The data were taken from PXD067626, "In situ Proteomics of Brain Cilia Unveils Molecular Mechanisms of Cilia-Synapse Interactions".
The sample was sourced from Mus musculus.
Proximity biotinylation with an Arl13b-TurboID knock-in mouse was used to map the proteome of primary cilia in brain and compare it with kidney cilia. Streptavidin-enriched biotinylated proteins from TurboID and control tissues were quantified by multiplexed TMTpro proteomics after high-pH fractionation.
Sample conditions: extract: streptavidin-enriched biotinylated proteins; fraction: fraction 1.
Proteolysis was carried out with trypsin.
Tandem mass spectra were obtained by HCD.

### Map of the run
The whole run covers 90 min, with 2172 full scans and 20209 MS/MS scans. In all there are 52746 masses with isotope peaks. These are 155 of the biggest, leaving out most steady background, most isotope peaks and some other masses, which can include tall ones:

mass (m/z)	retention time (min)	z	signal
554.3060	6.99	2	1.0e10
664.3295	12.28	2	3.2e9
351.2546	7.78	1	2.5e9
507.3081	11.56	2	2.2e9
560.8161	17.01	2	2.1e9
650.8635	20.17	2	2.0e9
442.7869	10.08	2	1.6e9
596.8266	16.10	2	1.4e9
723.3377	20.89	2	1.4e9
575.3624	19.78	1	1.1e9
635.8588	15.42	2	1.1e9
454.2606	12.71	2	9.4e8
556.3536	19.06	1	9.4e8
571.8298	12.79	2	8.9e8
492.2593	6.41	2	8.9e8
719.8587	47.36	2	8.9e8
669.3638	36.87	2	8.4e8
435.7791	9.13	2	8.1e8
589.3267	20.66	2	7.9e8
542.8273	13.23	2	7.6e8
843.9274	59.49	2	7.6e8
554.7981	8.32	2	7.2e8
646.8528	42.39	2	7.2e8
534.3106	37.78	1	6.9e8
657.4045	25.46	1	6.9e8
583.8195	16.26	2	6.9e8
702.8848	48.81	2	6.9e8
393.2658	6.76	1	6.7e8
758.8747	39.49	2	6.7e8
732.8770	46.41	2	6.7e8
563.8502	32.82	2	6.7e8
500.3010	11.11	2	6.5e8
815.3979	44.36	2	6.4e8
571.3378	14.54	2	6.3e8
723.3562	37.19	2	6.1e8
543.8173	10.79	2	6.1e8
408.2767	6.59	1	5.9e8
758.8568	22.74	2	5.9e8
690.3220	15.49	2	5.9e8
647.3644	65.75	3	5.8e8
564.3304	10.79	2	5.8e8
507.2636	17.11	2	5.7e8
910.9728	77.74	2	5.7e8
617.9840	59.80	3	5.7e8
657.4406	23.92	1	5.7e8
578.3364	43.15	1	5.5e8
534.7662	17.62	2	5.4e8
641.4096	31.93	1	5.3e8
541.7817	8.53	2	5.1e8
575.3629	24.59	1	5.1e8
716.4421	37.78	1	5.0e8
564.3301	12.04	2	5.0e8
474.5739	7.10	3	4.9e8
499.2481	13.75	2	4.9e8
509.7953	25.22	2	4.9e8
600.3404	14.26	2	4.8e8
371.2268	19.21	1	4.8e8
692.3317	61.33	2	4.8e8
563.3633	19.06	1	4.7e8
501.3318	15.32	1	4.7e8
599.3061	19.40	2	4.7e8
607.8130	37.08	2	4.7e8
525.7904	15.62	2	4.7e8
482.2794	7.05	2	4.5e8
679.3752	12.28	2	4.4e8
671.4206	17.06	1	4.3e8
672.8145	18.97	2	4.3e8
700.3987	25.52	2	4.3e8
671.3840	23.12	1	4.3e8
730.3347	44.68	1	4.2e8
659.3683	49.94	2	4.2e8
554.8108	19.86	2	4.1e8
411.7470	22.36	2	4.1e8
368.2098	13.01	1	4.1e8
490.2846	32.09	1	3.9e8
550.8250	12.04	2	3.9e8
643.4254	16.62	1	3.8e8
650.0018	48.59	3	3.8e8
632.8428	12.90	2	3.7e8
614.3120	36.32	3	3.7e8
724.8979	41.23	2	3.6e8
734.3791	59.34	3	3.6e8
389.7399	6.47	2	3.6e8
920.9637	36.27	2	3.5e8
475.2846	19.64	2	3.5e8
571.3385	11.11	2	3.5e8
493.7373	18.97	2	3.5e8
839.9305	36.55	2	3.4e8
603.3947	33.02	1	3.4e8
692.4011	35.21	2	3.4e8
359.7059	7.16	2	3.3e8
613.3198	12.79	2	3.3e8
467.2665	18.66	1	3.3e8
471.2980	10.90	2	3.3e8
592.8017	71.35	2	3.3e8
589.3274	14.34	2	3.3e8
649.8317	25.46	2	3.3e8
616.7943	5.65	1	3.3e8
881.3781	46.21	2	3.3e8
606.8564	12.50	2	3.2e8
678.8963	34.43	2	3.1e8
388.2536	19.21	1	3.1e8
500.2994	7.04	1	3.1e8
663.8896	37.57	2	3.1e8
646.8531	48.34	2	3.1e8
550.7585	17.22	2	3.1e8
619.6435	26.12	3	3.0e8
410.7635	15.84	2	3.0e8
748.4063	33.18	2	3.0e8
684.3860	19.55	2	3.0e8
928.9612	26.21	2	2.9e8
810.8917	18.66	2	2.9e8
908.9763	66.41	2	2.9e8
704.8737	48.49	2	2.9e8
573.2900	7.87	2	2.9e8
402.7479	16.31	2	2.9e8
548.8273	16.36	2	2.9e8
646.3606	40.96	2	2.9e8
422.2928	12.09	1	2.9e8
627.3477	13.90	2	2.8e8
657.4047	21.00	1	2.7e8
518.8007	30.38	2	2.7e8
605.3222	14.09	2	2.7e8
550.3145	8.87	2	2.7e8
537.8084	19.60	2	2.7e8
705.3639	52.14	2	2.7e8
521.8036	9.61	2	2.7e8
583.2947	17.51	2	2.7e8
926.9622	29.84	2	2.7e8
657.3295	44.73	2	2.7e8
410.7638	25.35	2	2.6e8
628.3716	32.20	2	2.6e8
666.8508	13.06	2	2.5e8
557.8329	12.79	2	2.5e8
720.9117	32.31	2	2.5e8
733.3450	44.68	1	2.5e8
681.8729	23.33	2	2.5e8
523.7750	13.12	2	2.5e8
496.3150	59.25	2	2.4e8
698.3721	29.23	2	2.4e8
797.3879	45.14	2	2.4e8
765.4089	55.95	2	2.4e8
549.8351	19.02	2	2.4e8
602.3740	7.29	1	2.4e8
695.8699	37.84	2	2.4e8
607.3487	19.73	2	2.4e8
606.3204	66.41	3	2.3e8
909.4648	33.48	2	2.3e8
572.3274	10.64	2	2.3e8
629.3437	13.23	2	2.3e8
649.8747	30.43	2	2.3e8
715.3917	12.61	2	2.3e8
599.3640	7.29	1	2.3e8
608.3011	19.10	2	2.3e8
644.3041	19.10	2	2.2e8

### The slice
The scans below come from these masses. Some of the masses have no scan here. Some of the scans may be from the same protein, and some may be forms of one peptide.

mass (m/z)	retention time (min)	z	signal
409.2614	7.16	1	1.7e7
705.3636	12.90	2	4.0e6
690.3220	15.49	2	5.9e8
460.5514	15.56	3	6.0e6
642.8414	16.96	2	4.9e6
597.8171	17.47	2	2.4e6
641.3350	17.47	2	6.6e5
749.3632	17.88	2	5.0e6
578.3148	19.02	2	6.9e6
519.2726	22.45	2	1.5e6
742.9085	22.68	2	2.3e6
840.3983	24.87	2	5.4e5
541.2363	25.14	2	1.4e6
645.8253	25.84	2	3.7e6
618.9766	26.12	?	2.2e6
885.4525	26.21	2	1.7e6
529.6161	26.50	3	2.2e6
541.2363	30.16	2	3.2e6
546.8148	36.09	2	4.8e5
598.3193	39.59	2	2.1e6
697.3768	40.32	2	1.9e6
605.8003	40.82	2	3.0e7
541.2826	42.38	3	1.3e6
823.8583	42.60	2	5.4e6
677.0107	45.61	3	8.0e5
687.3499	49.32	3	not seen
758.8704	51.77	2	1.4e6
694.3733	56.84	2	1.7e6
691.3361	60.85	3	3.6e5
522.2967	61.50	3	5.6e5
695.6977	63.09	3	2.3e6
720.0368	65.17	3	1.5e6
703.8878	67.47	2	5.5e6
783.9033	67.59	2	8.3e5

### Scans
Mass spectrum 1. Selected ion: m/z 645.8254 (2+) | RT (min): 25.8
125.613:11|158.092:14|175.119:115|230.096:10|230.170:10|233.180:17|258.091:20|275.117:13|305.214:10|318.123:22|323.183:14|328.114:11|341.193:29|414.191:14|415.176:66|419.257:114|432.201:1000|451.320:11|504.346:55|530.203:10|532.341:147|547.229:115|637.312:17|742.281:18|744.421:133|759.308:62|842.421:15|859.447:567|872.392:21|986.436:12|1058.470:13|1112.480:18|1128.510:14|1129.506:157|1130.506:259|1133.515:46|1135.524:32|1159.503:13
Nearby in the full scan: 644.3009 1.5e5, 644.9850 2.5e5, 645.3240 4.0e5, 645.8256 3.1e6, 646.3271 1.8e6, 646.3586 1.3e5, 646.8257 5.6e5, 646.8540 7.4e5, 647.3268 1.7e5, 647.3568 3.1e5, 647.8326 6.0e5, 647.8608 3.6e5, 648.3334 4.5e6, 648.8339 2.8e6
ID: (tmtpro)-NIPDDPC(cam)R 0.99
From: Zinc finger ZZ-type and EF-hand domain-containing protein 1 (Zzef1, Q5SSH7)
Assigned peaks: 175.119 y1; 432.201 y3; 547.229 y4; 759.308 y6; 872.392 y7; 419.257 b1; 532.341 b2; 744.421 b4; 859.447 b5; 158.092 y1-NH3; 318.123 y2-NH3; 414.191 y3-H2O; 415.176 y3-NH3; 530.203 y4-NH3; 742.281 y6-NH3; 842.421 b5-NH3; 504.346 a2; 637.312 precursor-NH3++; 230.096 PC(cam)-CO internal; 258.091 PC(cam) internal; 328.114 PDD internal; 305.214 intact tag

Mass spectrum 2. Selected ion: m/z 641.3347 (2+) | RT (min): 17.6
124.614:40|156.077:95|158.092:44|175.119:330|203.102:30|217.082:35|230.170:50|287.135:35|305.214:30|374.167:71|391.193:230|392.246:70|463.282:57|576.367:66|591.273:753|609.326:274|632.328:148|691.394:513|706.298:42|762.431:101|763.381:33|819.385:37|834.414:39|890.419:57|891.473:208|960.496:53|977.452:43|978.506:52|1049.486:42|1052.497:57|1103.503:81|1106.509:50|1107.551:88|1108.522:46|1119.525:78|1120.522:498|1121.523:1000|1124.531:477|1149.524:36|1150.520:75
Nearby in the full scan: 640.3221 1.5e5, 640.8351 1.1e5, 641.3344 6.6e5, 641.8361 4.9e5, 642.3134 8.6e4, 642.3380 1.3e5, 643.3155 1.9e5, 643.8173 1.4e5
ID: (tmtpro)-SALDAESER 0.99
From: Mitochondrial potassium channel ATP-binding subunit (Abcb8, Q9CXJ4)
Assigned peaks: 175.119 y1; 391.193 y3; 591.273 y5; 706.298 y6; 819.385 y7; 890.419 y8; 392.246 b1; 463.282 b2; 576.367 b3; 691.394 b4; 762.431 b5; 891.473 b6; 978.506 b7; 1107.551 b8; 158.092 y1-NH3; 287.135 y2-NH3; 374.167 y3-NH3; 960.496 b7-H2O; 632.328 precursor-H2O++; 217.082 ES internal; 305.214 intact tag

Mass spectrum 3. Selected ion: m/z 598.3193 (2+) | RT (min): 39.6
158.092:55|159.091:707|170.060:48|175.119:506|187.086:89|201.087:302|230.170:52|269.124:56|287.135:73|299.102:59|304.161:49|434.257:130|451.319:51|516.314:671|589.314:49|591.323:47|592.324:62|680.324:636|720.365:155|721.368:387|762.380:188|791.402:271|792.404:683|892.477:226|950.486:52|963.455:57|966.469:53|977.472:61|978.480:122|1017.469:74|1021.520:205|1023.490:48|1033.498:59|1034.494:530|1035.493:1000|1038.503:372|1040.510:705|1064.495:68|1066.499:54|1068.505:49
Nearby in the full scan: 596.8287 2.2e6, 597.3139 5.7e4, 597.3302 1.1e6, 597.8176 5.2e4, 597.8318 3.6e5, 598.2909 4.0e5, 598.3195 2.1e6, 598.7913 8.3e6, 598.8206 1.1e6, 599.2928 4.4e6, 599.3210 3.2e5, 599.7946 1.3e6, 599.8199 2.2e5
ID: (tmtpro)-EMDIVER 0.80
From: Mitogen-activated protein kinase kinase kinase 10 (Map3k10, Q66L42), if the peptide is right
Assigned peaks: 175.119 y1; 304.161 y2; 516.314 y4; 762.380 y6; 434.257 b1; 680.324 b3; 892.477 b5; 1021.520 b6; 158.092 y1-NH3; 287.135 y2-NH3; 589.314 precursor-H2O++

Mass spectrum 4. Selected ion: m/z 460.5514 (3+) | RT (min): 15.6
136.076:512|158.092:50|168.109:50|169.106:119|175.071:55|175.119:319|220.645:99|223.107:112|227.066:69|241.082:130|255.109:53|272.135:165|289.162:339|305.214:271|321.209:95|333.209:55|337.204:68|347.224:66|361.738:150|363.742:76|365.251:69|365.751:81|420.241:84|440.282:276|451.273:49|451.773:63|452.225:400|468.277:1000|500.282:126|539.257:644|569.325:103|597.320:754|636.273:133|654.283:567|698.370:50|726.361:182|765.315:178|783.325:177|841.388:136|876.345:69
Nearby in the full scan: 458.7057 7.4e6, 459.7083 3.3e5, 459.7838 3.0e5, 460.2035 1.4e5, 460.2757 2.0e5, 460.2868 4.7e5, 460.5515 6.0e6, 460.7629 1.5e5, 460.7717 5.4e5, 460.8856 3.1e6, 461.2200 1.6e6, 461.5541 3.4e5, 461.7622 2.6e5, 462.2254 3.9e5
ID: (tmtpro)-YEEDSYNR 0.99
From: Farnesyl pyrophosphate synthase (Fdps, Q920E5)
Assigned peaks: 175.119 y1; 289.162 y2; 452.225 y3; 539.257 y4; 654.283 y5; 783.325 y6; 468.277 b1; 597.320 b2; 726.361 b3; 841.388 b4; 158.092 y1-NH3; 272.135 y2-NH3; 636.273 y5-H2O; 765.315 y6-H2O; 440.282 a1; 569.325 a2; 698.370 a3; 136.076 immonium Y; 305.214 intact tag

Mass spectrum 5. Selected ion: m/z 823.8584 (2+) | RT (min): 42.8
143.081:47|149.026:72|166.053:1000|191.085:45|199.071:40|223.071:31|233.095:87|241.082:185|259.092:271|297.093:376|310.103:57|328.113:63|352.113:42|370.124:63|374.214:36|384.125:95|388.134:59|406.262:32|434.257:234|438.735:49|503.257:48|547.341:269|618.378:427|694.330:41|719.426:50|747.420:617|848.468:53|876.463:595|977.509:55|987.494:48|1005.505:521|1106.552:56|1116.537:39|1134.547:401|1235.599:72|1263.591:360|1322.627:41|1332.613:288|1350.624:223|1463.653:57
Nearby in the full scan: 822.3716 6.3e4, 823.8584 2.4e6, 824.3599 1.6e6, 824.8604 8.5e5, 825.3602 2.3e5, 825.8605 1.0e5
ID: (tmtpro)-EIAEEEEESMM(ox) 0.99
From: Sodium-dependent proline transporter (Slc6a7, Q6PGE7)
Assigned peaks: 166.053 y1; 297.093 y2; 384.125 y3; 434.257 b1; 547.341 b2; 618.378 b3; 747.420 b4; 876.463 b5; 1005.505 b6; 1134.547 b7; 1263.591 b8; 1350.624 b9; 233.095 y2-CH4SO; 987.494 b6-H2O; 1116.537 b7-H2O; 1332.613 b9-H2O; 1463.653 b10-H2O; 406.262 a1; 719.426 a4; 848.468 a5; 977.509 a6; 1106.552 a7; 1235.599 a8; 1322.627 a9; 241.082 EE-H2O internal; 259.092 EE internal; 370.124 EEE-H2O internal; 388.134 EEE internal

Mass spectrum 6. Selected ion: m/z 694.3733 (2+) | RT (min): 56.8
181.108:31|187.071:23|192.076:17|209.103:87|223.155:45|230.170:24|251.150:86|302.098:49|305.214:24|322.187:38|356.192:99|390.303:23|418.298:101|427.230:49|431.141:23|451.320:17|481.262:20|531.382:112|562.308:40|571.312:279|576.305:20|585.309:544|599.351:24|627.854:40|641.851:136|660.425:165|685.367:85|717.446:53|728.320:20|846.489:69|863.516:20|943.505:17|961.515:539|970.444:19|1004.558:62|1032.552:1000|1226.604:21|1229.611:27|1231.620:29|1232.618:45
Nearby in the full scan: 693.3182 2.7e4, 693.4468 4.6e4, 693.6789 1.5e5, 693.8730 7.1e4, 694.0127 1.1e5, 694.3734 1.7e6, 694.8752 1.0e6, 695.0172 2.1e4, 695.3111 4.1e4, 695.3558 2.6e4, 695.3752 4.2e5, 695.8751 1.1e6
ID: (tmtpro)-LLEGEDAHLS 0.99
From: Keratin, type I cytoskeletal 14 (Krt14, Q61781) (or a close relative), a common contaminant
Assigned peaks: 356.192 y3; 427.230 y4; 728.320 y7; 970.444 y9; 418.298 b1; 531.382 b2; 660.425 b3; 717.446 b4; 846.489 b5; 961.515 b6; 1032.552 b7; 585.309 b8++; 641.851 b9++; 943.505 b6-H2O; 576.305 b8-H2O++; 390.303 a1; 1004.558 a7; 685.367 precursor-H2O++; 181.108 AH-CO internal; 187.071 EG internal; 209.103 AH internal; 223.155 HL-CO internal; 251.150 HL internal; 302.098 GED internal; 322.187 AHL internal; 431.141 EGED internal; 305.214 intact tag

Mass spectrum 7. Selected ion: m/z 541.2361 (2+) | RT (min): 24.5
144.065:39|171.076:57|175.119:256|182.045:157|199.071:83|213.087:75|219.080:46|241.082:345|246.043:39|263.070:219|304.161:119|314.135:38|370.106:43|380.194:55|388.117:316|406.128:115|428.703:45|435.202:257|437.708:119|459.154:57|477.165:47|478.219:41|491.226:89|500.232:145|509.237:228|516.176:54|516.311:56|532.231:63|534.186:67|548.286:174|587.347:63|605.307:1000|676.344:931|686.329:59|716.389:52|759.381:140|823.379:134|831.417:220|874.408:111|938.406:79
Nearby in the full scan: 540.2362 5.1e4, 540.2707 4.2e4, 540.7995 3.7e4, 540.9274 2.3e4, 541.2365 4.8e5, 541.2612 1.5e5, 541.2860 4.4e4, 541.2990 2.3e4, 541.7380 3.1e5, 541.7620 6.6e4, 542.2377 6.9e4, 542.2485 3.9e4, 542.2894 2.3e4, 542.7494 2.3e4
ID: (ac)-TDM(ox)AGLMER 0.99
From: Adenylyl cyclase-associated protein 2 (Cap2, Q9CYT6)
Assigned peaks: 175.119 y1; 304.161 y2; 435.202 y3; 548.286 y4; 605.307 y5; 676.344 y6; 823.379 y7; 938.406 y8; 144.065 b1; 406.128 b3; 477.165 b4; 534.186 b5; 759.381 y7-CH4SO; 874.408 y8-CH4SO; 241.082 b2-H2O; 388.117 b3-H2O; 459.154 b4-H2O; 516.176 b5-H2O; 509.237 precursor-CH4SO++; 532.231 precursor-H2O++; 219.080 M(ox)A internal; 263.070 DM(ox) internal

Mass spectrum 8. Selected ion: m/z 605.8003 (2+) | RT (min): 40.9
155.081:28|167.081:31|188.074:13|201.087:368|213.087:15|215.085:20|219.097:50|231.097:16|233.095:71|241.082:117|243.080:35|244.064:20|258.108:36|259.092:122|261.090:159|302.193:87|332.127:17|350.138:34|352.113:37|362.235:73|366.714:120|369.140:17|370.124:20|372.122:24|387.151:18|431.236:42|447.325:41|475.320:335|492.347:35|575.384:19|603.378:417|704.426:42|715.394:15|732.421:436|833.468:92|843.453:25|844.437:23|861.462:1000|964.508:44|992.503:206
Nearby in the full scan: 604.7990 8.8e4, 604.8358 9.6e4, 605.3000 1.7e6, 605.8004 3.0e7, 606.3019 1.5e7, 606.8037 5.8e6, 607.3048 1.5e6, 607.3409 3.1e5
ID: (tmtpro)-GIQEEMEA 0.99
From: Dihydropyrimidinase-related protein 2 (Dpysl2, A0AAQ4VMY7)
Assigned peaks: 219.097 y2; 350.138 y3; 362.235 b1; 475.320 b2; 603.378 b3; 732.421 b4; 861.462 b5; 992.503 b6; 201.087 y2-H2O; 332.127 y3-H2O; 715.394 b4-NH3; 843.453 b5-H2O; 844.437 b5-NH3; 447.325 a2; 575.384 a3; 704.426 a4; 833.468 a5; 964.508 a6; 231.097 EE-CO internal; 233.095 EM-CO internal; 241.082 EE-H2O internal; 243.080 EM-H2O internal; 258.108 QE internal; 259.092 EE internal; 261.090 EM internal; 369.140 QEE-H2O internal; 387.151 QEE internal

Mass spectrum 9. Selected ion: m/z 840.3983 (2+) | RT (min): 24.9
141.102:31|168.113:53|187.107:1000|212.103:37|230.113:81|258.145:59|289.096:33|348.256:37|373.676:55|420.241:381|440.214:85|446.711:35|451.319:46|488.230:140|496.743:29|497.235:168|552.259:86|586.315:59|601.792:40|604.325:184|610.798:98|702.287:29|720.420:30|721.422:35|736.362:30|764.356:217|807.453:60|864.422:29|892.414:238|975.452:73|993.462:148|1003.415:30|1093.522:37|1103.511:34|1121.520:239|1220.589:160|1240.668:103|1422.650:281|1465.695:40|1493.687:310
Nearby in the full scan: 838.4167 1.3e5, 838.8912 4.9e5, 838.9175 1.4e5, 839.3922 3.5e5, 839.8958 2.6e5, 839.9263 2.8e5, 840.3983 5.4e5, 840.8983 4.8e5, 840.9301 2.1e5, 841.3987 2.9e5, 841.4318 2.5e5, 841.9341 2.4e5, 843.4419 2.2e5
ID: (tmtpro)-DPSC(cam)QTQVSDAPA 0.99
From: Zinc finger ZZ-type and EF-hand domain-containing protein 1 (Zzef1, Q5SSH7)
Assigned peaks: 187.107 y2; 258.145 y3; 420.241 b1; 604.325 b3; 764.356 b4; 892.414 b5; 993.462 b6; 1121.520 b7; 1220.589 b8; 1422.650 b10; 1493.687 b11; 586.315 b3-H2O; 975.452 b6-H2O; 1103.511 b7-H2O; 736.362 a4; 864.422 a5; 1093.522 a7; 1465.695 a11; 212.103 QT-H2O internal; 230.113 QT internal; 289.096 C(cam)Q internal; 702.287 PSC(cam)QTQ internal

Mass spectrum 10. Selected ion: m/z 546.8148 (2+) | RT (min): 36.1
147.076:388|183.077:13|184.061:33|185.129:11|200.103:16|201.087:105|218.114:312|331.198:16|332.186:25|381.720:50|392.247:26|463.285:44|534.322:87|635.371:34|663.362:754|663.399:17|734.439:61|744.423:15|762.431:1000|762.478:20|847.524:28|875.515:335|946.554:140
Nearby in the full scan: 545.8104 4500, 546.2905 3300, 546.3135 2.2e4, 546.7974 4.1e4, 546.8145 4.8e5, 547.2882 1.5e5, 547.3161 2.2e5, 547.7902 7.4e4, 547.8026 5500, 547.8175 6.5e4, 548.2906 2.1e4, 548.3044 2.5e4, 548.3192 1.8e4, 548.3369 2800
ID: (tmtpro)-SAAEVIAQ 0.99
From: Dihydropyrimidinase-related protein 2 (Dpysl2, A0AAQ4VMY7)
Assigned peaks: 147.076 y1; 218.114 y2; 331.198 y3; 392.247 b1; 463.285 b2; 534.322 b3; 663.362 b4; 762.431 b5; 875.515 b6; 946.554 b7; 200.103 y2-H2O; 201.087 y2-NH3; 744.423 b5-H2O; 635.371 a4; 734.439 a5; 847.524 a6; 185.129 IA internal

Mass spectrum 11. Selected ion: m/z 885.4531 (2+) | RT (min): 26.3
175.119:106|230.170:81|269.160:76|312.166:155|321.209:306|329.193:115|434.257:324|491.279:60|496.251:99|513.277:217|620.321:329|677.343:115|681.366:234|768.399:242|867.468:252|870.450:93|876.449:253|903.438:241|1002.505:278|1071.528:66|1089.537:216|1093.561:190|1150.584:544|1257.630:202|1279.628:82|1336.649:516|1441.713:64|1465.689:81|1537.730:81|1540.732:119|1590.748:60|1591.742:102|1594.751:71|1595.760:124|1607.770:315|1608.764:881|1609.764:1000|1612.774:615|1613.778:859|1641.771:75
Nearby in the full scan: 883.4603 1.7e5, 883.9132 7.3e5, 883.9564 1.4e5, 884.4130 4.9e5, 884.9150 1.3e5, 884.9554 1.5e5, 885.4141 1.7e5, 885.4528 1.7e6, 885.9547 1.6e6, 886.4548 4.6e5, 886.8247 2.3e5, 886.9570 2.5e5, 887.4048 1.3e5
ID: (tmtpro)-EGEGPEVSPAPSPGR 0.99
From: G protein-regulated inducer of neurite outgrowth 3 (Gprin3, Q8BWS5)
Assigned peaks: 175.119 y1; 329.193 y3; 513.277 y5; 681.366 y7; 768.399 y8; 867.468 y9; 1093.561 y11; 1150.584 y12; 1279.628 y13; 1336.649 y14; 434.257 b1; 491.279 b2; 620.321 b3; 677.343 b4; 903.438 b6; 1002.505 b7; 1089.537 b8; 1257.630 b10; 1441.713 b12; 312.166 y3-NH3; 496.251 y5-NH3; 1071.528 b8-H2O; 876.449 precursor-H2O++

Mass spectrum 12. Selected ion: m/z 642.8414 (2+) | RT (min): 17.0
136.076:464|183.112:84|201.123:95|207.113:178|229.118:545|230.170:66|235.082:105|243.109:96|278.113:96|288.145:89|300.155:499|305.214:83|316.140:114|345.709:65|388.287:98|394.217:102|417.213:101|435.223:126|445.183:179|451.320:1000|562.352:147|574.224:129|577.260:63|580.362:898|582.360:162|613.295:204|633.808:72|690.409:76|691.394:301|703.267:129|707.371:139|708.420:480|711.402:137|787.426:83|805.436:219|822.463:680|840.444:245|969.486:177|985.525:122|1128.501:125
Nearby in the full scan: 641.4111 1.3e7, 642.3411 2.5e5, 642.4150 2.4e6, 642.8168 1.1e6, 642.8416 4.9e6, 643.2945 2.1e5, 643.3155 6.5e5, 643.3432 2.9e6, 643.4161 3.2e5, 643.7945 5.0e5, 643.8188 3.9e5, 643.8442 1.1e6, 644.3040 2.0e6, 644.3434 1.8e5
ID: LDAYNQEK(tmtpro) 0.99
From: Farnesyl pyrophosphate synthase (Fdps, Q920E5)
Assigned peaks: 451.320 y1; 580.362 y2; 708.420 y3; 822.463 y4; 985.525 y5; 229.118 b2; 300.155 b3; 577.260 b5; 562.352 y2-H2O; 690.409 y3-H2O; 691.394 y3-NH3; 805.436 y4-NH3; 201.123 a2; 243.109 NQ internal; 278.113 YN internal; 136.076 immonium Y; 305.214 intact tag

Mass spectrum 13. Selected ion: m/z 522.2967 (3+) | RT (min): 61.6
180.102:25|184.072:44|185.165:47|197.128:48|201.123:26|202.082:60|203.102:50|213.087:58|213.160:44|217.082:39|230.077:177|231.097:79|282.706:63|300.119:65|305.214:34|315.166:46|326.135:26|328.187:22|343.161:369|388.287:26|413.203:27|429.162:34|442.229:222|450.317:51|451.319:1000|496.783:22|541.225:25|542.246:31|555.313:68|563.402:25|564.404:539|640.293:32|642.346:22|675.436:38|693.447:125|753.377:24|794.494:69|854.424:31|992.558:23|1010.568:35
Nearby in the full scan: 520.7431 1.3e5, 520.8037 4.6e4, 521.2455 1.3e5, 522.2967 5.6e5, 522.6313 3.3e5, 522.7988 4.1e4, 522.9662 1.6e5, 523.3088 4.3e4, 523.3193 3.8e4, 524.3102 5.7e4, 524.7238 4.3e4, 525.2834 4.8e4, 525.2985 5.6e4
ID: NDLVISETELK(tmtpro) 0.99
From: Adenylyl cyclase-associated protein 2 (Cap2, Q9CYT6)
Assigned peaks: 451.319 y1; 564.404 y2; 282.706 y2++; 693.447 y3; 794.494 y4; 1010.568 y6; 230.077 b2; 343.161 b3; 442.229 b4; 555.313 b5; 642.346 b6; 675.436 y3-H2O; 992.558 y6-H2O; 496.783 y6-H2O++; 326.135 b3-NH3; 753.377 b7-H2O; 854.424 b8-H2O; 202.082 a2; 315.166 a3; 185.165 LV-CO internal; 201.123 IS internal; 203.102 ET-CO internal; 213.087 ET-H2O internal; 213.160 LV internal; 217.082 SE internal; 231.097 ET internal; 328.187 DLV internal; 305.214 intact tag

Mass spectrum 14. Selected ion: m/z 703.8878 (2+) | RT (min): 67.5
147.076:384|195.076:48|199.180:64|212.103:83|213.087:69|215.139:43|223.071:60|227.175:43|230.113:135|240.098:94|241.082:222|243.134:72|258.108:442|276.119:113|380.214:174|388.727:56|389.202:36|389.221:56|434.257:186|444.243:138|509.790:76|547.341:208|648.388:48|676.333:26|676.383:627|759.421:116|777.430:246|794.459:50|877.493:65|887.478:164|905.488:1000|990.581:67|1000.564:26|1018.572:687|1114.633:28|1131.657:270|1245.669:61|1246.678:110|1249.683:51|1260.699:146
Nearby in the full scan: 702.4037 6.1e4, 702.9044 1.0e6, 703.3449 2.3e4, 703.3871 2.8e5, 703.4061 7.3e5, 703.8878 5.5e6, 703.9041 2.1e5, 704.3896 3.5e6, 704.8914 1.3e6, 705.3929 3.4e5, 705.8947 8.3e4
ID: (tmtpro)-ELETQLLEQ 0.99
From: Actin-related protein 10 (Actr10, Q9QZB7)
Assigned peaks: 147.076 y1; 276.119 y2; 389.202 y3; 434.257 b1; 547.341 b2; 676.383 b3; 777.430 b4; 905.488 b5; 1018.572 b6; 1131.657 b7; 1260.699 b8; 258.108 y2-H2O; 759.421 b4-H2O; 887.478 b5-H2O; 1000.564 b6-H2O; 1114.633 b7-NH3; 648.388 a3; 877.493 a5; 990.581 a6; 199.180 LL-CO internal; 212.103 TQ-H2O internal; 215.139 LE-CO internal; 227.175 LL internal; 230.113 TQ internal; 243.134 LE internal

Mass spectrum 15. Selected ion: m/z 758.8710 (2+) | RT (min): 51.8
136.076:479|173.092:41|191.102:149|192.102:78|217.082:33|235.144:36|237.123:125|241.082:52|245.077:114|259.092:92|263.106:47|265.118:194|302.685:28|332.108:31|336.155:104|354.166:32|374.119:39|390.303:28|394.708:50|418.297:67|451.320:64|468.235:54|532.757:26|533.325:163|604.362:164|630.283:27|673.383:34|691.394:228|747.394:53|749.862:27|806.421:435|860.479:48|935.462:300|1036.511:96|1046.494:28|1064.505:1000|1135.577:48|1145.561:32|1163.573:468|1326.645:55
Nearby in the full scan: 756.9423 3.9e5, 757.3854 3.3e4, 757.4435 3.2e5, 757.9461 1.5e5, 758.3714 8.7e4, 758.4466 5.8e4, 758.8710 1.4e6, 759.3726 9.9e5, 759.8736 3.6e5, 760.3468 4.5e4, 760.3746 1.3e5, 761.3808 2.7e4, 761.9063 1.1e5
ID: (tmtpro)-LDASDEEVYTA 0.99
From: Mitochondrial potassium channel ATP-binding subunit (Abcb8, Q9CXJ4)
Assigned peaks: 191.102 y2; 354.166 y3; 418.297 b1; 533.325 b2; 604.362 b3; 691.394 b4; 806.421 b5; 935.462 b6; 1064.505 b7; 1163.573 b8; 1326.645 b9; 173.092 y2-H2O; 336.155 y3-H2O; 673.383 b4-H2O; 1046.494 b7-H2O; 1145.561 b8-H2O; 390.303 a1; 1036.511 a7; 1135.577 a8; 749.862 precursor-H2O++; 217.082 DE-CO internal; 237.123 YT-CO internal; 241.082 EE-H2O internal; 245.077 DE internal; 259.092 EE internal; 265.118 YT internal; 332.108 SDE internal; 374.119 DEE internal; 136.076 immonium Y

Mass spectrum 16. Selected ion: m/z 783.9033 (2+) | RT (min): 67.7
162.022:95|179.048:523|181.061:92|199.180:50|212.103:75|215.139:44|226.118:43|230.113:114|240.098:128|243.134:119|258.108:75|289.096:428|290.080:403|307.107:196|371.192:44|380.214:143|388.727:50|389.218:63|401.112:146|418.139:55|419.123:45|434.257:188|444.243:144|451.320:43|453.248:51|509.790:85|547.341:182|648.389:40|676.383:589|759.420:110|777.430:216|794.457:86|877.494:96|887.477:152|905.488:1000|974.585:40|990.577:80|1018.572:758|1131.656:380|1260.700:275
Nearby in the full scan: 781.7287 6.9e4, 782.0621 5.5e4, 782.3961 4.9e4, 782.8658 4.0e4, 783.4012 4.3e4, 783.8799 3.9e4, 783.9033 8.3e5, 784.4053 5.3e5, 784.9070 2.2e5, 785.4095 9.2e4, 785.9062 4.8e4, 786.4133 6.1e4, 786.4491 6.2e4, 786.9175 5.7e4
Against scan 14, this peptide measures about 160.03 Da heavier. Recurring here: that scan's b1, b2, b3, b4, b5, b6, b7 and b8. Shifted by that mass: scan 14's y1 to 307.107 (y2 here).
ID: (tmtpro)-ELETQLLEQC(cam) 0.99
From: Actin-related protein 10 (Actr10, Q9QZB7)
Assigned peaks: 179.048 y1; 307.107 y2; 434.257 b1; 547.341 b2; 676.383 b3; 777.430 b4; 905.488 b5; 1018.572 b6; 1131.656 b7; 1260.700 b8; 289.096 y2-H2O; 290.080 y2-NH3; 418.139 y3-H2O; 419.123 y3-NH3; 759.420 b4-H2O; 887.477 b5-H2O; 648.389 a3; 877.494 a5; 990.577 a6; 212.103 TQ-H2O internal; 215.139 LE-CO internal; 230.113 TQ internal; 240.098 EQ-H2O internal; 243.134 LE internal; 258.108 EQ internal; 371.192 LEQ internal

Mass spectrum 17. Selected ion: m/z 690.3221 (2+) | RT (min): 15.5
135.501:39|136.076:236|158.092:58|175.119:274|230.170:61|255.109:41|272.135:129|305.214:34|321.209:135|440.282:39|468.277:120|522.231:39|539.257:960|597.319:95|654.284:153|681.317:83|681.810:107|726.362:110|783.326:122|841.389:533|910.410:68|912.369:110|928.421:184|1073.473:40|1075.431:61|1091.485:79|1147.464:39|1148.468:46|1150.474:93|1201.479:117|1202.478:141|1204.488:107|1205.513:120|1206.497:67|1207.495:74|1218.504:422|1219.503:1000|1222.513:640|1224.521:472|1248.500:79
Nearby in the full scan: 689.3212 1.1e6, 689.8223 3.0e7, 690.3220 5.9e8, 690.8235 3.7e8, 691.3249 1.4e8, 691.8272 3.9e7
The same neutral mass as scan 4, in a different charge state and at about the same time. Recurring here: scan 4's b1, b2, b3, b4, y1, y4, y5 and y6.
ID: (tmtpro)-YEEDSYNR 0.99
From: Farnesyl pyrophosphate synthase (Fdps, Q920E5)
Assigned peaks: 175.119 y1; 539.257 y4; 654.284 y5; 783.326 y6; 912.369 y7; 468.277 b1; 597.319 b2; 726.362 b3; 841.389 b4; 928.421 b5; 1091.485 b6; 158.092 y1-NH3; 272.135 y2-NH3; 522.231 y4-NH3; 910.410 b5-H2O; 1073.473 b6-H2O; 440.282 a1; 681.317 precursor-H2O++; 681.810 precursor-NH3++; 136.076 immonium Y; 305.214 intact tag

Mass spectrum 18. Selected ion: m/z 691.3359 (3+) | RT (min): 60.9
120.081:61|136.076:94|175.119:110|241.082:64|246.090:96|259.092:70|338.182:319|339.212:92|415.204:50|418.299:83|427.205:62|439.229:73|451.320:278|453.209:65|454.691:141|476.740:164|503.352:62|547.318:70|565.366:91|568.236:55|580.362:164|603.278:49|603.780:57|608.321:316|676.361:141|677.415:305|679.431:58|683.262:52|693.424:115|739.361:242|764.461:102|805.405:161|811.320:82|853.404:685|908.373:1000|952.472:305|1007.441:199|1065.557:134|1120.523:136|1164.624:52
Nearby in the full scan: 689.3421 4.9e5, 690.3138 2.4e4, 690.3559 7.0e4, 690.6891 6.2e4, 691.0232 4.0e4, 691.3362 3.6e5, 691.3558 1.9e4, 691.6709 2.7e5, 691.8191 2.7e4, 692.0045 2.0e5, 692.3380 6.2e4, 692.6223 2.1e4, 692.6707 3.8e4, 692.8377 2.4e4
ID: (tmtpro)-SSEMNVLVPQDDDYR 0.99
From: Adenylyl cyclase-associated protein 2 (Cap2, Q9CYT6)
Assigned peaks: 175.119 y1; 338.182 y2; 453.209 y3; 568.236 y4; 683.262 y5; 811.320 y6; 908.373 y7; 454.691 y7++; 1007.441 y8; 1120.523 y9; 608.321 b3; 739.361 b4; 853.404 b5; 952.472 b6; 1065.557 b7; 1164.624 b8; 246.090 MN internal; 136.076 immonium Y

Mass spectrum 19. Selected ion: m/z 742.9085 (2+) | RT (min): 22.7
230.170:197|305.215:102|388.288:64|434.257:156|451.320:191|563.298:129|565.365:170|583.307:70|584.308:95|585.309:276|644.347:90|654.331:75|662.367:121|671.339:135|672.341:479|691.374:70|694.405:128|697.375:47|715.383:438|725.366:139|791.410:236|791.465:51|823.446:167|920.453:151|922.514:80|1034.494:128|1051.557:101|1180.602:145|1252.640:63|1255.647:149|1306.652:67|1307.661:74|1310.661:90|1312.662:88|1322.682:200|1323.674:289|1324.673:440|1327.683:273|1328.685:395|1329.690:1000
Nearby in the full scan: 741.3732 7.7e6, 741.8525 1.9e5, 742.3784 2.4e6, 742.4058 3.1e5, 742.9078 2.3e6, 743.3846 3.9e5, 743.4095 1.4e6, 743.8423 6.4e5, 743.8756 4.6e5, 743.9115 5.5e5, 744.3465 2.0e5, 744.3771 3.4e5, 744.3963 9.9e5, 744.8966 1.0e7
ID: (tmtpro)-EEVEENK(tmtpro) 0.99
From: Bromodomain-containing protein 4 (Brd4, Q9ESU6)
Assigned peaks: 451.320 y1; 565.365 y2; 694.405 y3; 823.446 y4; 922.514 y5; 1051.557 y6; 434.257 b1; 563.298 b2; 662.367 b3; 791.410 b4; 920.453 b5; 1034.494 b6; 305.215 intact tag

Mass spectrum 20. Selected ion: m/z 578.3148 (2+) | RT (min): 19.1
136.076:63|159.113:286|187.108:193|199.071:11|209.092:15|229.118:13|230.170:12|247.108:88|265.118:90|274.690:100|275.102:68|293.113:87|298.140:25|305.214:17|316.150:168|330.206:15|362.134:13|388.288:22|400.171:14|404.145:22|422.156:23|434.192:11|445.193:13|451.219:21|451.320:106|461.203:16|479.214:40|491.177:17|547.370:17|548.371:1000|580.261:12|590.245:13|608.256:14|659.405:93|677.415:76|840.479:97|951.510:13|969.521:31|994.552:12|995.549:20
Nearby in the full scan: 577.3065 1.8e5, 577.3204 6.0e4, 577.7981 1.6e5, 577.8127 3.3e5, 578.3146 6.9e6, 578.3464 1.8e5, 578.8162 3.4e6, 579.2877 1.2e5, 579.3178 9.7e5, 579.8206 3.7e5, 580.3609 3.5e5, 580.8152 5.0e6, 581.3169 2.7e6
ID: SLDYEPK(tmtpro) 0.95
From: Zinc finger with KRAB and SCAN domains 5 (Zkscan5, F6SSC9)
Assigned peaks: 451.320 y1; 548.371 y2; 677.415 y3; 840.479 y4; 316.150 b3; 479.214 b4; 608.256 b5; 659.405 y3-H2O; 298.140 b3-H2O; 461.203 b4-H2O; 590.245 b5-H2O; 451.219 a4; 580.261 a5; 229.118 LD internal; 265.118 YE-CO internal; 275.102 YE-H2O internal; 293.113 YE internal; 136.076 immonium Y; 305.214 intact tag

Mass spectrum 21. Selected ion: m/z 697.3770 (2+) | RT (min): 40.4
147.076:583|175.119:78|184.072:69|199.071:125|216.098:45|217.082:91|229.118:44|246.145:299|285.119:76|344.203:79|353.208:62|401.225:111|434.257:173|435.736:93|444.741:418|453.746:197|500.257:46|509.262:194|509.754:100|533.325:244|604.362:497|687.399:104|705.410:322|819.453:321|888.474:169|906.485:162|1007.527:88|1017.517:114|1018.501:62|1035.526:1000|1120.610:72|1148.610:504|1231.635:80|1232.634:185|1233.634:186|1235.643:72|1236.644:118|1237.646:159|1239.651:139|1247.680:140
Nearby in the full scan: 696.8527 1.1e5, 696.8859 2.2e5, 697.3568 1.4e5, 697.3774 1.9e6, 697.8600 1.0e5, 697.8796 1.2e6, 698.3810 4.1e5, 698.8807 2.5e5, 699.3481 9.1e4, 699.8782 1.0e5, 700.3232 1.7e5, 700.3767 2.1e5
ID: (tmtpro)-EVATNSELVQ 0.99
From: Keratin, type I cytoskeletal 14 (Krt14, Q61781) (or a close relative), a common contaminant
Assigned peaks: 147.076 y1; 246.145 y2; 434.257 b1; 533.325 b2; 604.362 b3; 705.410 b4; 819.453 b5; 906.485 b6; 1035.526 b7; 1148.610 b8; 1247.680 b9; 229.118 y2-NH3; 687.399 b4-H2O; 888.474 b6-H2O; 1017.517 b7-H2O; 1018.501 b7-NH3; 1007.527 a7; 1120.610 a8; 199.071 SE-H2O internal; 216.098 TN internal; 217.082 SE internal

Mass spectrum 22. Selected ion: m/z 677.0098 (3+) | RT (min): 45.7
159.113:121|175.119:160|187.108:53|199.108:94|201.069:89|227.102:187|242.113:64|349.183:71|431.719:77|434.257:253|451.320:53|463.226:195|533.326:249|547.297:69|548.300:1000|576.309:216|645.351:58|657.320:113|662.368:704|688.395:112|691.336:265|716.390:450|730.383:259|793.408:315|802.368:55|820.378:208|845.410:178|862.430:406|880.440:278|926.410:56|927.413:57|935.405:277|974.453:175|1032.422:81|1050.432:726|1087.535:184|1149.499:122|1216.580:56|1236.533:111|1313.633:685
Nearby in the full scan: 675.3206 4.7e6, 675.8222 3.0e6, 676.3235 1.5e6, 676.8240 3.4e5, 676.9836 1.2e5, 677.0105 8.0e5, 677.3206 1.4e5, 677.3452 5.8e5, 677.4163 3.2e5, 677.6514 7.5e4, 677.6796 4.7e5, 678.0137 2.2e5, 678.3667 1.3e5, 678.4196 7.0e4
ID: (tmtpro)-ENPAPELEN(deam)GQEQLR 0.99
From: G protein-regulated inducer of neurite outgrowth 3 (Gprin3, Q8BWS5)
Assigned peaks: 175.119 y1; 730.383 y6; 845.410 y7; 974.453 y8; 1087.535 y9; 1216.580 y10; 1313.633 y11; 657.320 y11++; 434.257 b1; 548.300 b2; 645.351 b3; 716.390 b4; 688.395 a4; 199.108 PE-CO internal; 227.102 PE internal

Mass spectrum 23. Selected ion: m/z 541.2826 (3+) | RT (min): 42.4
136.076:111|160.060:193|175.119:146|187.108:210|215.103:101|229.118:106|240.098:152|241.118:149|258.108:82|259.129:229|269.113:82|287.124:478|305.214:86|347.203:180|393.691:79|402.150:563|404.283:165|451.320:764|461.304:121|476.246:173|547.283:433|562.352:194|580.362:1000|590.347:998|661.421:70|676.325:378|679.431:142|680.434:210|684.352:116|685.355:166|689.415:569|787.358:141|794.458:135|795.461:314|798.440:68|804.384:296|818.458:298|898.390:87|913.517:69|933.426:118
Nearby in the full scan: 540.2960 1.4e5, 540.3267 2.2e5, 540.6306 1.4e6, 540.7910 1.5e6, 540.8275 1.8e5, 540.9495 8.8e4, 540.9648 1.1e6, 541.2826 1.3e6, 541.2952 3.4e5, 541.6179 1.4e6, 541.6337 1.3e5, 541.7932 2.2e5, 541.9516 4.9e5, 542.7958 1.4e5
ID: (tmtpro)-VGEVEQEAETAR 0.99
From: Liprin-alpha-2 (Ppfia2, Q8BSS9)
Assigned peaks: 175.119 y1; 347.203 y3; 476.246 y4; 547.283 y5; 676.325 y6; 804.384 y7; 933.426 y8; 404.283 b1; 461.304 b2; 590.347 b3; 689.415 b4; 818.458 b5; 787.358 y7-NH3; 393.691 y7-H2O++; 562.352 a3; 661.421 a4; 229.118 EV internal; 240.098 EQ-H2O internal; 258.108 EQ internal; 305.214 intact tag

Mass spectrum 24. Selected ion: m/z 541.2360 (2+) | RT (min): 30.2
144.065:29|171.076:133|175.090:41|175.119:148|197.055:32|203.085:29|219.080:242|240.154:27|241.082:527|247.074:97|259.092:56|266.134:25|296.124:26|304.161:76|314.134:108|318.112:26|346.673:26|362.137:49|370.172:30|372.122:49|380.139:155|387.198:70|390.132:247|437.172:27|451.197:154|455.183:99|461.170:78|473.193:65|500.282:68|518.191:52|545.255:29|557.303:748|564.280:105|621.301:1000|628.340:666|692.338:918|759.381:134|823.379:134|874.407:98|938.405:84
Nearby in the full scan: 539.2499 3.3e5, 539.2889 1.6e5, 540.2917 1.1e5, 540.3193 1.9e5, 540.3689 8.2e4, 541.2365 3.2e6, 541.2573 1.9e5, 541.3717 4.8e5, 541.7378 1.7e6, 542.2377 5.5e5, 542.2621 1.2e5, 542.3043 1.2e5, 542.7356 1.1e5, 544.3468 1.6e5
Same precursor as scan 7, but 6 min later. A modification may sit on another residue here, which would move the fragments between the two sites. The peaks in common include scan 7's b1, y1, y2, y7 and y8.
ID: (ac)-TDMAGLM(ox)ER 0.99
From: Adenylyl cyclase-associated protein 2 (Cap2, Q9CYT6)
Assigned peaks: 175.119 y1; 304.161 y2; 451.197 y3; 564.280 y4; 621.301 y5; 692.338 y6; 346.673 y6++; 823.379 y7; 938.405 y8; 144.065 b1; 259.092 b2; 390.132 b3; 461.170 b4; 518.191 b5; 387.198 y3-CH4SO; 500.282 y4-CH4SO; 557.303 y5-CH4SO; 628.340 y6-CH4SO; 759.381 y7-CH4SO; 874.407 y8-CH4SO; 241.082 b2-H2O; 372.122 b3-H2O; 362.137 a3; 175.090 MA-CO internal; 203.085 MA internal; 219.080 DM-CO internal; 247.074 DM internal; 318.112 DMA internal

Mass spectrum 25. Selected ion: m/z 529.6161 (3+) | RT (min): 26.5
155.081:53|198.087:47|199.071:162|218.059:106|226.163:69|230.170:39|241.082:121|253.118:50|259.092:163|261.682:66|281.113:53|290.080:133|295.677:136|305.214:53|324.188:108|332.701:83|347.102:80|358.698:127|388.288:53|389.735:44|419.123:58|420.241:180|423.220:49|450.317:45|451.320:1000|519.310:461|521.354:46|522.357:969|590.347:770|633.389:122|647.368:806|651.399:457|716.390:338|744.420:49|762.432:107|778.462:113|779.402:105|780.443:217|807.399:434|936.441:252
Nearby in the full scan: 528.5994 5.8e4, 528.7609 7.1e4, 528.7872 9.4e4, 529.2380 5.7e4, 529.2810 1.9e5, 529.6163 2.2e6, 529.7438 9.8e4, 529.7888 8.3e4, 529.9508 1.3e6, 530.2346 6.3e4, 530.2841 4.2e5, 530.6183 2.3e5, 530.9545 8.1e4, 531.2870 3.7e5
ID: (tmtpro)-DVAGC(cam)EEAK(tmtpro) 0.99
From: Mitochondrial inner membrane m-AAA protease component AFG3L2 (Afg3l2, Q8JZQ2) (or a close relative)
Assigned peaks: 451.320 y1; 226.163 y1++; 522.357 y2; 261.682 y2++; 651.399 y3; 780.443 y4; 420.241 b1; 519.310 b2; 590.347 b3; 647.368 b4; 807.399 b5; 936.441 b6; 633.389 y3-H2O; 762.432 y4-H2O; 779.402 a5; 218.059 GC(cam) internal; 241.082 EE-H2O internal; 259.092 EE internal; 290.080 C(cam)E internal; 347.102 GC(cam)E internal; 419.123 C(cam)EE internal; 305.214 intact tag

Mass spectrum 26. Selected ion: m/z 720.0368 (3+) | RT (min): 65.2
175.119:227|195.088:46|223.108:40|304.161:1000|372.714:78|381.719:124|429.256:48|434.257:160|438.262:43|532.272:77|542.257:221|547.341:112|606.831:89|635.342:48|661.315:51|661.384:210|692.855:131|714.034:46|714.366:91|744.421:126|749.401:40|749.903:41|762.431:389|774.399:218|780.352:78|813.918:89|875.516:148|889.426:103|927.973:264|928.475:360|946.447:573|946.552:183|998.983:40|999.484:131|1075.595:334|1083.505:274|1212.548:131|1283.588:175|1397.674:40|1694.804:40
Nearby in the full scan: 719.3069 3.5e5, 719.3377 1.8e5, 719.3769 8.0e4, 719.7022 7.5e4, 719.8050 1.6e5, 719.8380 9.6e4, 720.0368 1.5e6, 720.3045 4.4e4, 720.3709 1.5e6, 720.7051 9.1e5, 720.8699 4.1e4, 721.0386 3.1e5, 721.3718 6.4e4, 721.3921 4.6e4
ID: (tmtpro)-EINTLAEHGDLELDER 0.99
From: Zinc finger ZZ-type and EF-hand domain-containing protein 1 (Zzef1, Q5SSH7)
Assigned peaks: 175.119 y1; 304.161 y2; 532.272 y4; 661.315 y5; 774.399 y6; 889.426 y7; 946.447 y8; 1083.505 y9; 542.257 y9++; 1212.548 y10; 1283.588 y11; 434.257 b1; 547.341 b2; 661.384 b3; 762.431 b4; 875.516 b5; 946.552 b6; 1075.595 b7; 606.831 b8++; 635.342 b9++; 692.855 b10++; 749.401 b11++; 813.918 b12++; 927.973 b14++; 744.421 b4-H2O; 714.034 precursor-H2O+++; 714.366 precursor-NH3+++; 195.088 HG internal; 749.903 b11++ iso1; 928.475 b14++ iso1

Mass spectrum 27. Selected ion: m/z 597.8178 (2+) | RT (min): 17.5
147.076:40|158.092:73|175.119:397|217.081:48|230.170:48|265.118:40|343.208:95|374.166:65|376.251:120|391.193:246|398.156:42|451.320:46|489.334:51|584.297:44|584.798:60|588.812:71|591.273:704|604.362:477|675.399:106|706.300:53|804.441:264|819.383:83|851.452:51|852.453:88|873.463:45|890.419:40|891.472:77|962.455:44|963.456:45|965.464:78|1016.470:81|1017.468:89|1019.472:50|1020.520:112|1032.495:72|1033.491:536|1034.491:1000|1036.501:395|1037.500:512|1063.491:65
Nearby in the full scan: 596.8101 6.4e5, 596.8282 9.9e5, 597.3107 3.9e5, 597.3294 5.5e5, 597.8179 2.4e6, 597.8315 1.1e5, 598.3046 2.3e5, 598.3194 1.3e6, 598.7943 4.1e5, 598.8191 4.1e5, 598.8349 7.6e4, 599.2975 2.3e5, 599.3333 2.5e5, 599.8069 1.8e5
Against scan 2, this peptide measures about 87.03 Da lighter. Shared peaks include scan 2's y1, y3, y5, y6 and y7. Moved by the same mass: scan 2's b2 to 376.251 (b1 here), b3 to 489.334 (b2 here), b4 to 604.362 (b3 here), b5 to 675.399 (b4 here), b6 to 804.441 (b5 here).
ID: (tmtpro)-ALDAESER 0.99
From: Mitochondrial potassium channel ATP-binding subunit (Abcb8, Q9CXJ4)
Assigned peaks: 175.119 y1; 391.193 y3; 591.273 y5; 706.300 y6; 819.383 y7; 376.251 b1; 489.334 b2; 604.362 b3; 675.399 b4; 804.441 b5; 891.472 b6; 1020.520 b7; 158.092 y1-NH3; 374.166 y3-NH3; 873.463 b6-H2O; 588.812 precursor-H2O++; 217.081 ES internal

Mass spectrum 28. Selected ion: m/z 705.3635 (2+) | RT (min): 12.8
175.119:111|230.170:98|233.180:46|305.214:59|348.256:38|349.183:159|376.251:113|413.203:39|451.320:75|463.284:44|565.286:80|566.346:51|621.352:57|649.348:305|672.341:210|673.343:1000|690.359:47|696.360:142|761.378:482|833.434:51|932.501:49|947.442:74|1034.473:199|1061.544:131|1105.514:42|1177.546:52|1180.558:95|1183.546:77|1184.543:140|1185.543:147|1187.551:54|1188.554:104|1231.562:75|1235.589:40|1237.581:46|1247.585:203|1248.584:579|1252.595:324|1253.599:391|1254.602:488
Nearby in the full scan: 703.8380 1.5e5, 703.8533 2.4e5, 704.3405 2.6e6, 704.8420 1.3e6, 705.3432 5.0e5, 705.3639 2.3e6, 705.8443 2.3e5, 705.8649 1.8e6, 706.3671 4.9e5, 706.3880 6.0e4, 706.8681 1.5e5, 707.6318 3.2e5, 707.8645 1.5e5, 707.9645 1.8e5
ID: (tmtpro)-ASGEPSVESSR 0.99
From: Dihydropyrimidinase-related protein 2 (Dpysl2, A0AAQ4VMY7)
Assigned peaks: 175.119 y1; 349.183 y3; 761.378 y7; 947.442 y9; 1034.473 y10; 376.251 b1; 463.284 b2; 649.348 b4; 833.434 b6; 932.501 b7; 1061.544 b8; 348.256 a1; 621.352 a4; 696.360 precursor-H2O++; 413.203 EPSV internal; 305.214 intact tag

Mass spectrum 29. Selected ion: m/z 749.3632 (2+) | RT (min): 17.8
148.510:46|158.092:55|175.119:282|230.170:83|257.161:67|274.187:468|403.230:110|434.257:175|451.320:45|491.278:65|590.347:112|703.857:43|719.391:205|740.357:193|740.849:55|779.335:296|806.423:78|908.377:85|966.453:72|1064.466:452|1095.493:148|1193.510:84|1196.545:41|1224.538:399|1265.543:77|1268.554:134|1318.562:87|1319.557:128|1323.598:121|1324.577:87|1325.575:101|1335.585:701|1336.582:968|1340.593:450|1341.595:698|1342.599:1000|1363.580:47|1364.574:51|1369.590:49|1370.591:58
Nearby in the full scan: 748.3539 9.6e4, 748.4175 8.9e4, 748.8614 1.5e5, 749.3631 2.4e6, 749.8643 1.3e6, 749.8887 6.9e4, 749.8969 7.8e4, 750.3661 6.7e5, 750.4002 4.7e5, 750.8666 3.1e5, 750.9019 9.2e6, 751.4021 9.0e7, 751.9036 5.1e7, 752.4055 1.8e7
ID: (tmtpro)-EGVESC(cam)EEVR 0.99
From: Glypican-5 (Gpc5, Q8CAL5)
Assigned peaks: 175.119 y1; 274.187 y2; 403.230 y3; 779.335 y6; 908.377 y7; 1064.466 y9; 434.257 b1; 491.278 b2; 590.347 b3; 719.391 b4; 806.423 b5; 966.453 b6; 1095.493 b7; 1224.538 b8; 1323.598 b9; 158.092 y1-NH3; 257.161 y2-NH3; 1196.545 a8; 740.357 precursor-H2O++; 740.849 precursor-NH3++

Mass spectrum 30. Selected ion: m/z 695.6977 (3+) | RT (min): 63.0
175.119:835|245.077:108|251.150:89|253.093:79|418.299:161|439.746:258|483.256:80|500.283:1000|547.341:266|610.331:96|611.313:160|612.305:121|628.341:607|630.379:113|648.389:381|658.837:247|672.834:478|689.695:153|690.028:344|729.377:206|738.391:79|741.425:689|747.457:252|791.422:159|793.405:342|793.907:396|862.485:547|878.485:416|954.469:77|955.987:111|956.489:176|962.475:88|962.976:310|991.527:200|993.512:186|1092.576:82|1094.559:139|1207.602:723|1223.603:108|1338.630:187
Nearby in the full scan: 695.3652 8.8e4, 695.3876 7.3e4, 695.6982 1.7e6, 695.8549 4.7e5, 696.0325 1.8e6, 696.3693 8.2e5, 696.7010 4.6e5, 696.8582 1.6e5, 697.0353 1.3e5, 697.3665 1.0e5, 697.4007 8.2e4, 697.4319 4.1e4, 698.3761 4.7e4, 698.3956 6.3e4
ID: (tmtpro)-LETVDETDHLQPLDR 0.99
From: Zinc finger ZZ-type and EF-hand domain-containing protein 1 (Zzef1, Q5SSH7)
Assigned peaks: 175.119 y1; 500.283 y4; 628.341 y5; 741.425 y6; 878.485 y7; 439.746 y7++; 993.512 y8; 1094.559 y9; 1223.603 y10; 612.305 y10++; 1338.630 y11; 418.299 b1; 547.341 b2; 648.389 b3; 747.457 b4; 862.485 b5; 991.527 b6; 1092.576 b7; 1207.602 b8; 672.834 b9++; 729.377 b10++; 793.405 b11++; 955.987 b14++; 483.256 y4-NH3; 610.331 y5-H2O; 611.313 y5-NH3; 630.379 b3-H2O; 689.695 precursor-H2O+++; 690.028 precursor-NH3+++; 245.077 DE internal; 251.150 HL internal; 253.093 DH internal; 793.907 b11++ iso1; 956.489 b14++ iso1

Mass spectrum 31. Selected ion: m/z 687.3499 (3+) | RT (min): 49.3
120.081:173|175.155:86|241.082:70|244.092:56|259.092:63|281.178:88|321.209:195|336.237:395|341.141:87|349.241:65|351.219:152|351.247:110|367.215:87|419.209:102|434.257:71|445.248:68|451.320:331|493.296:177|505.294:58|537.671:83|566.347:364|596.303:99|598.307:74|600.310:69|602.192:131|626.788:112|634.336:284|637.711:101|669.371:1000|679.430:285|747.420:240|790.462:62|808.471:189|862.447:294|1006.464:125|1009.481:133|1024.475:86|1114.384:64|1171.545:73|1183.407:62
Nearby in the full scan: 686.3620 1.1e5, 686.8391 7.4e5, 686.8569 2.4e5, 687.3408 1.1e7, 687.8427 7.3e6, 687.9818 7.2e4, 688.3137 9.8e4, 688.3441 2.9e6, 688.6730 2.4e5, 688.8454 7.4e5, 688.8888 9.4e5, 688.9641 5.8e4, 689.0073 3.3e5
ID: (tmtpro)-EAELDM(ox)NEELDK(tmtpro) 0.99
From: Platelet-activating factor acetylhydrolase IB subunit beta (Pafah1b1, P63005)
Assigned peaks: 451.320 y1; 566.347 y2; 679.430 y3; 808.471 y4; 434.257 b1; 505.294 b2; 634.336 b3; 747.420 b4; 862.447 b5; 1009.481 b6; 790.462 y4-H2O

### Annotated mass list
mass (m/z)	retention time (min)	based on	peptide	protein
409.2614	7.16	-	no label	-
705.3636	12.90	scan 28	(tmtpro)-ASGEPSVESSR	Dpysl2
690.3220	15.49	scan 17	(tmtpro)-YEEDSYNR	Fdps
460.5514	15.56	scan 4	(tmtpro)-YEEDSYNR	Fdps
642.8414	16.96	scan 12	LDAYNQEK(tmtpro)	Fdps
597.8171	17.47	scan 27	(tmtpro)-ALDAESER	Abcb8
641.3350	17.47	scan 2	(tmtpro)-SALDAESER	Abcb8
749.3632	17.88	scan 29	(tmtpro)-EGVESC(cam)EEVR	Gpc5
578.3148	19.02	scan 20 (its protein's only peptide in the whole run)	SLDYEPK(tmtpro)	Zkscan5 (rests on one peptide)
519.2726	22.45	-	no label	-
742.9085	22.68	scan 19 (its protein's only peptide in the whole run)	(tmtpro)-EEVEENK(tmtpro)	Brd4 (rests on one peptide)
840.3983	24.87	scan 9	(tmtpro)-DPSC(cam)QTQVSDAPA	Zzef1
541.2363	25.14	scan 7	(ac)-TDM(ox)AGLMER	Cap2
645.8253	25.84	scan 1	(tmtpro)-NIPDDPC(cam)R	Zzef1
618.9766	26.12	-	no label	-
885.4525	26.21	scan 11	(tmtpro)-EGEGPEVSPAPSPGR	Gprin3
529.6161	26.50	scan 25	(tmtpro)-DVAGC(cam)EEAK(tmtpro)	Afg3l2 (or a close relative)
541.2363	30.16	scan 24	(ac)-TDMAGLM(ox)ER	Cap2
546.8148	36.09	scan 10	(tmtpro)-SAAEVIAQ	Dpysl2
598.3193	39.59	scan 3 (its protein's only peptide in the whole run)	(tmtpro)-EMDIVER (uncertain)	Map3k10, if the peptide is right (rests on one peptide)
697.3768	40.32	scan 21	(tmtpro)-EVATNSELVQ	Krt14 (or a close relative), a contaminant
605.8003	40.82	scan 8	(tmtpro)-GIQEEMEA	Dpysl2
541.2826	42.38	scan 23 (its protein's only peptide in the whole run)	(tmtpro)-VGEVEQEAETAR	Ppfia2 (rests on one peptide)
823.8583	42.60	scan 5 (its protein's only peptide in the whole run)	(tmtpro)-EIAEEEEESMM(ox)	Slc6a7 (rests on one peptide)
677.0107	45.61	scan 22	(tmtpro)-ENPAPELEN(deam)GQEQLR	Gprin3
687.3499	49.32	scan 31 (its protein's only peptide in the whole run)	(tmtpro)-EAELDM(ox)NEELDK(tmtpro)	Pafah1b1 (rests on one peptide)
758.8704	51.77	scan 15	(tmtpro)-LDASDEEVYTA	Abcb8
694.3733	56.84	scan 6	(tmtpro)-LLEGEDAHLS	Krt14 (or a close relative), a contaminant
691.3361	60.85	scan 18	(tmtpro)-SSEMNVLVPQDDDYR	Cap2
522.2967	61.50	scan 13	NDLVISETELK(tmtpro)	Cap2
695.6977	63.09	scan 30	(tmtpro)-LETVDETDHLQPLDR	Zzef1
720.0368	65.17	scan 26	(tmtpro)-EINTLAEHGDLELDER	Zzef1
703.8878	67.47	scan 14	(tmtpro)-ELETQLLEQ	Actr10
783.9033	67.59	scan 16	(tmtpro)-ELETQLLEQC(cam)	Actr10

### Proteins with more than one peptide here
- Scans 1, 9, 26 and 30: 4 peptides of Zinc finger ZZ-type and EF-hand domain-containing protein 1 (Zzef1, Q5SSH7). These scans cover residues 1281-1288, 1444-1458, 2026-2038 and 2379-2394 of its 2924 residues.
- Scans 2, 15 and 27: 3 peptides of Mitochondrial potassium channel ATP-binding subunit (Abcb8, Q9CXJ4). These scans cover residues 556-566 and 622-630 of its 717 residues.
- Scans 4, 12 and 17: 2 peptides of Farnesyl pyrophosphate synthase (Fdps, Q920E5). These scans cover residues 7-14 and 317-324 of its 353 residues.
- Scans 6 and 21: 2 peptides of Keratin, type I cytoskeletal 14 (Krt14, Q61781), a common contaminant. These scans cover residues 322-331 and 424-433 of its 484 residues. 1 of the peptides could also come from a close relative.
- Scans 7, 13, 18 and 24: 3 peptides of Adenylyl cyclase-associated protein 2 (Cap2, Q9CYT6). These scans cover residues 2-10, 340-350 and 436-450 of its 476 residues.
- Scans 8, 10 and 28: 3 peptides of Dihydropyrimidinase-related protein 2 (Dpysl2, A0AAQ4VMY7). These scans cover residues 85-95, 248-255 and 360-367 of its 673 residues.
- Scans 11 and 22: 2 peptides of G protein-regulated inducer of neurite outgrowth 3 (Gprin3, Q8BWS5). These scans cover residues 337-351 and 561-575 of its 763 residues.
- Scans 14 and 16: 2 peptides of Actin-related protein 10 (Actr10, Q9QZB7). These scans cover residues 174-183 of its 417 residues.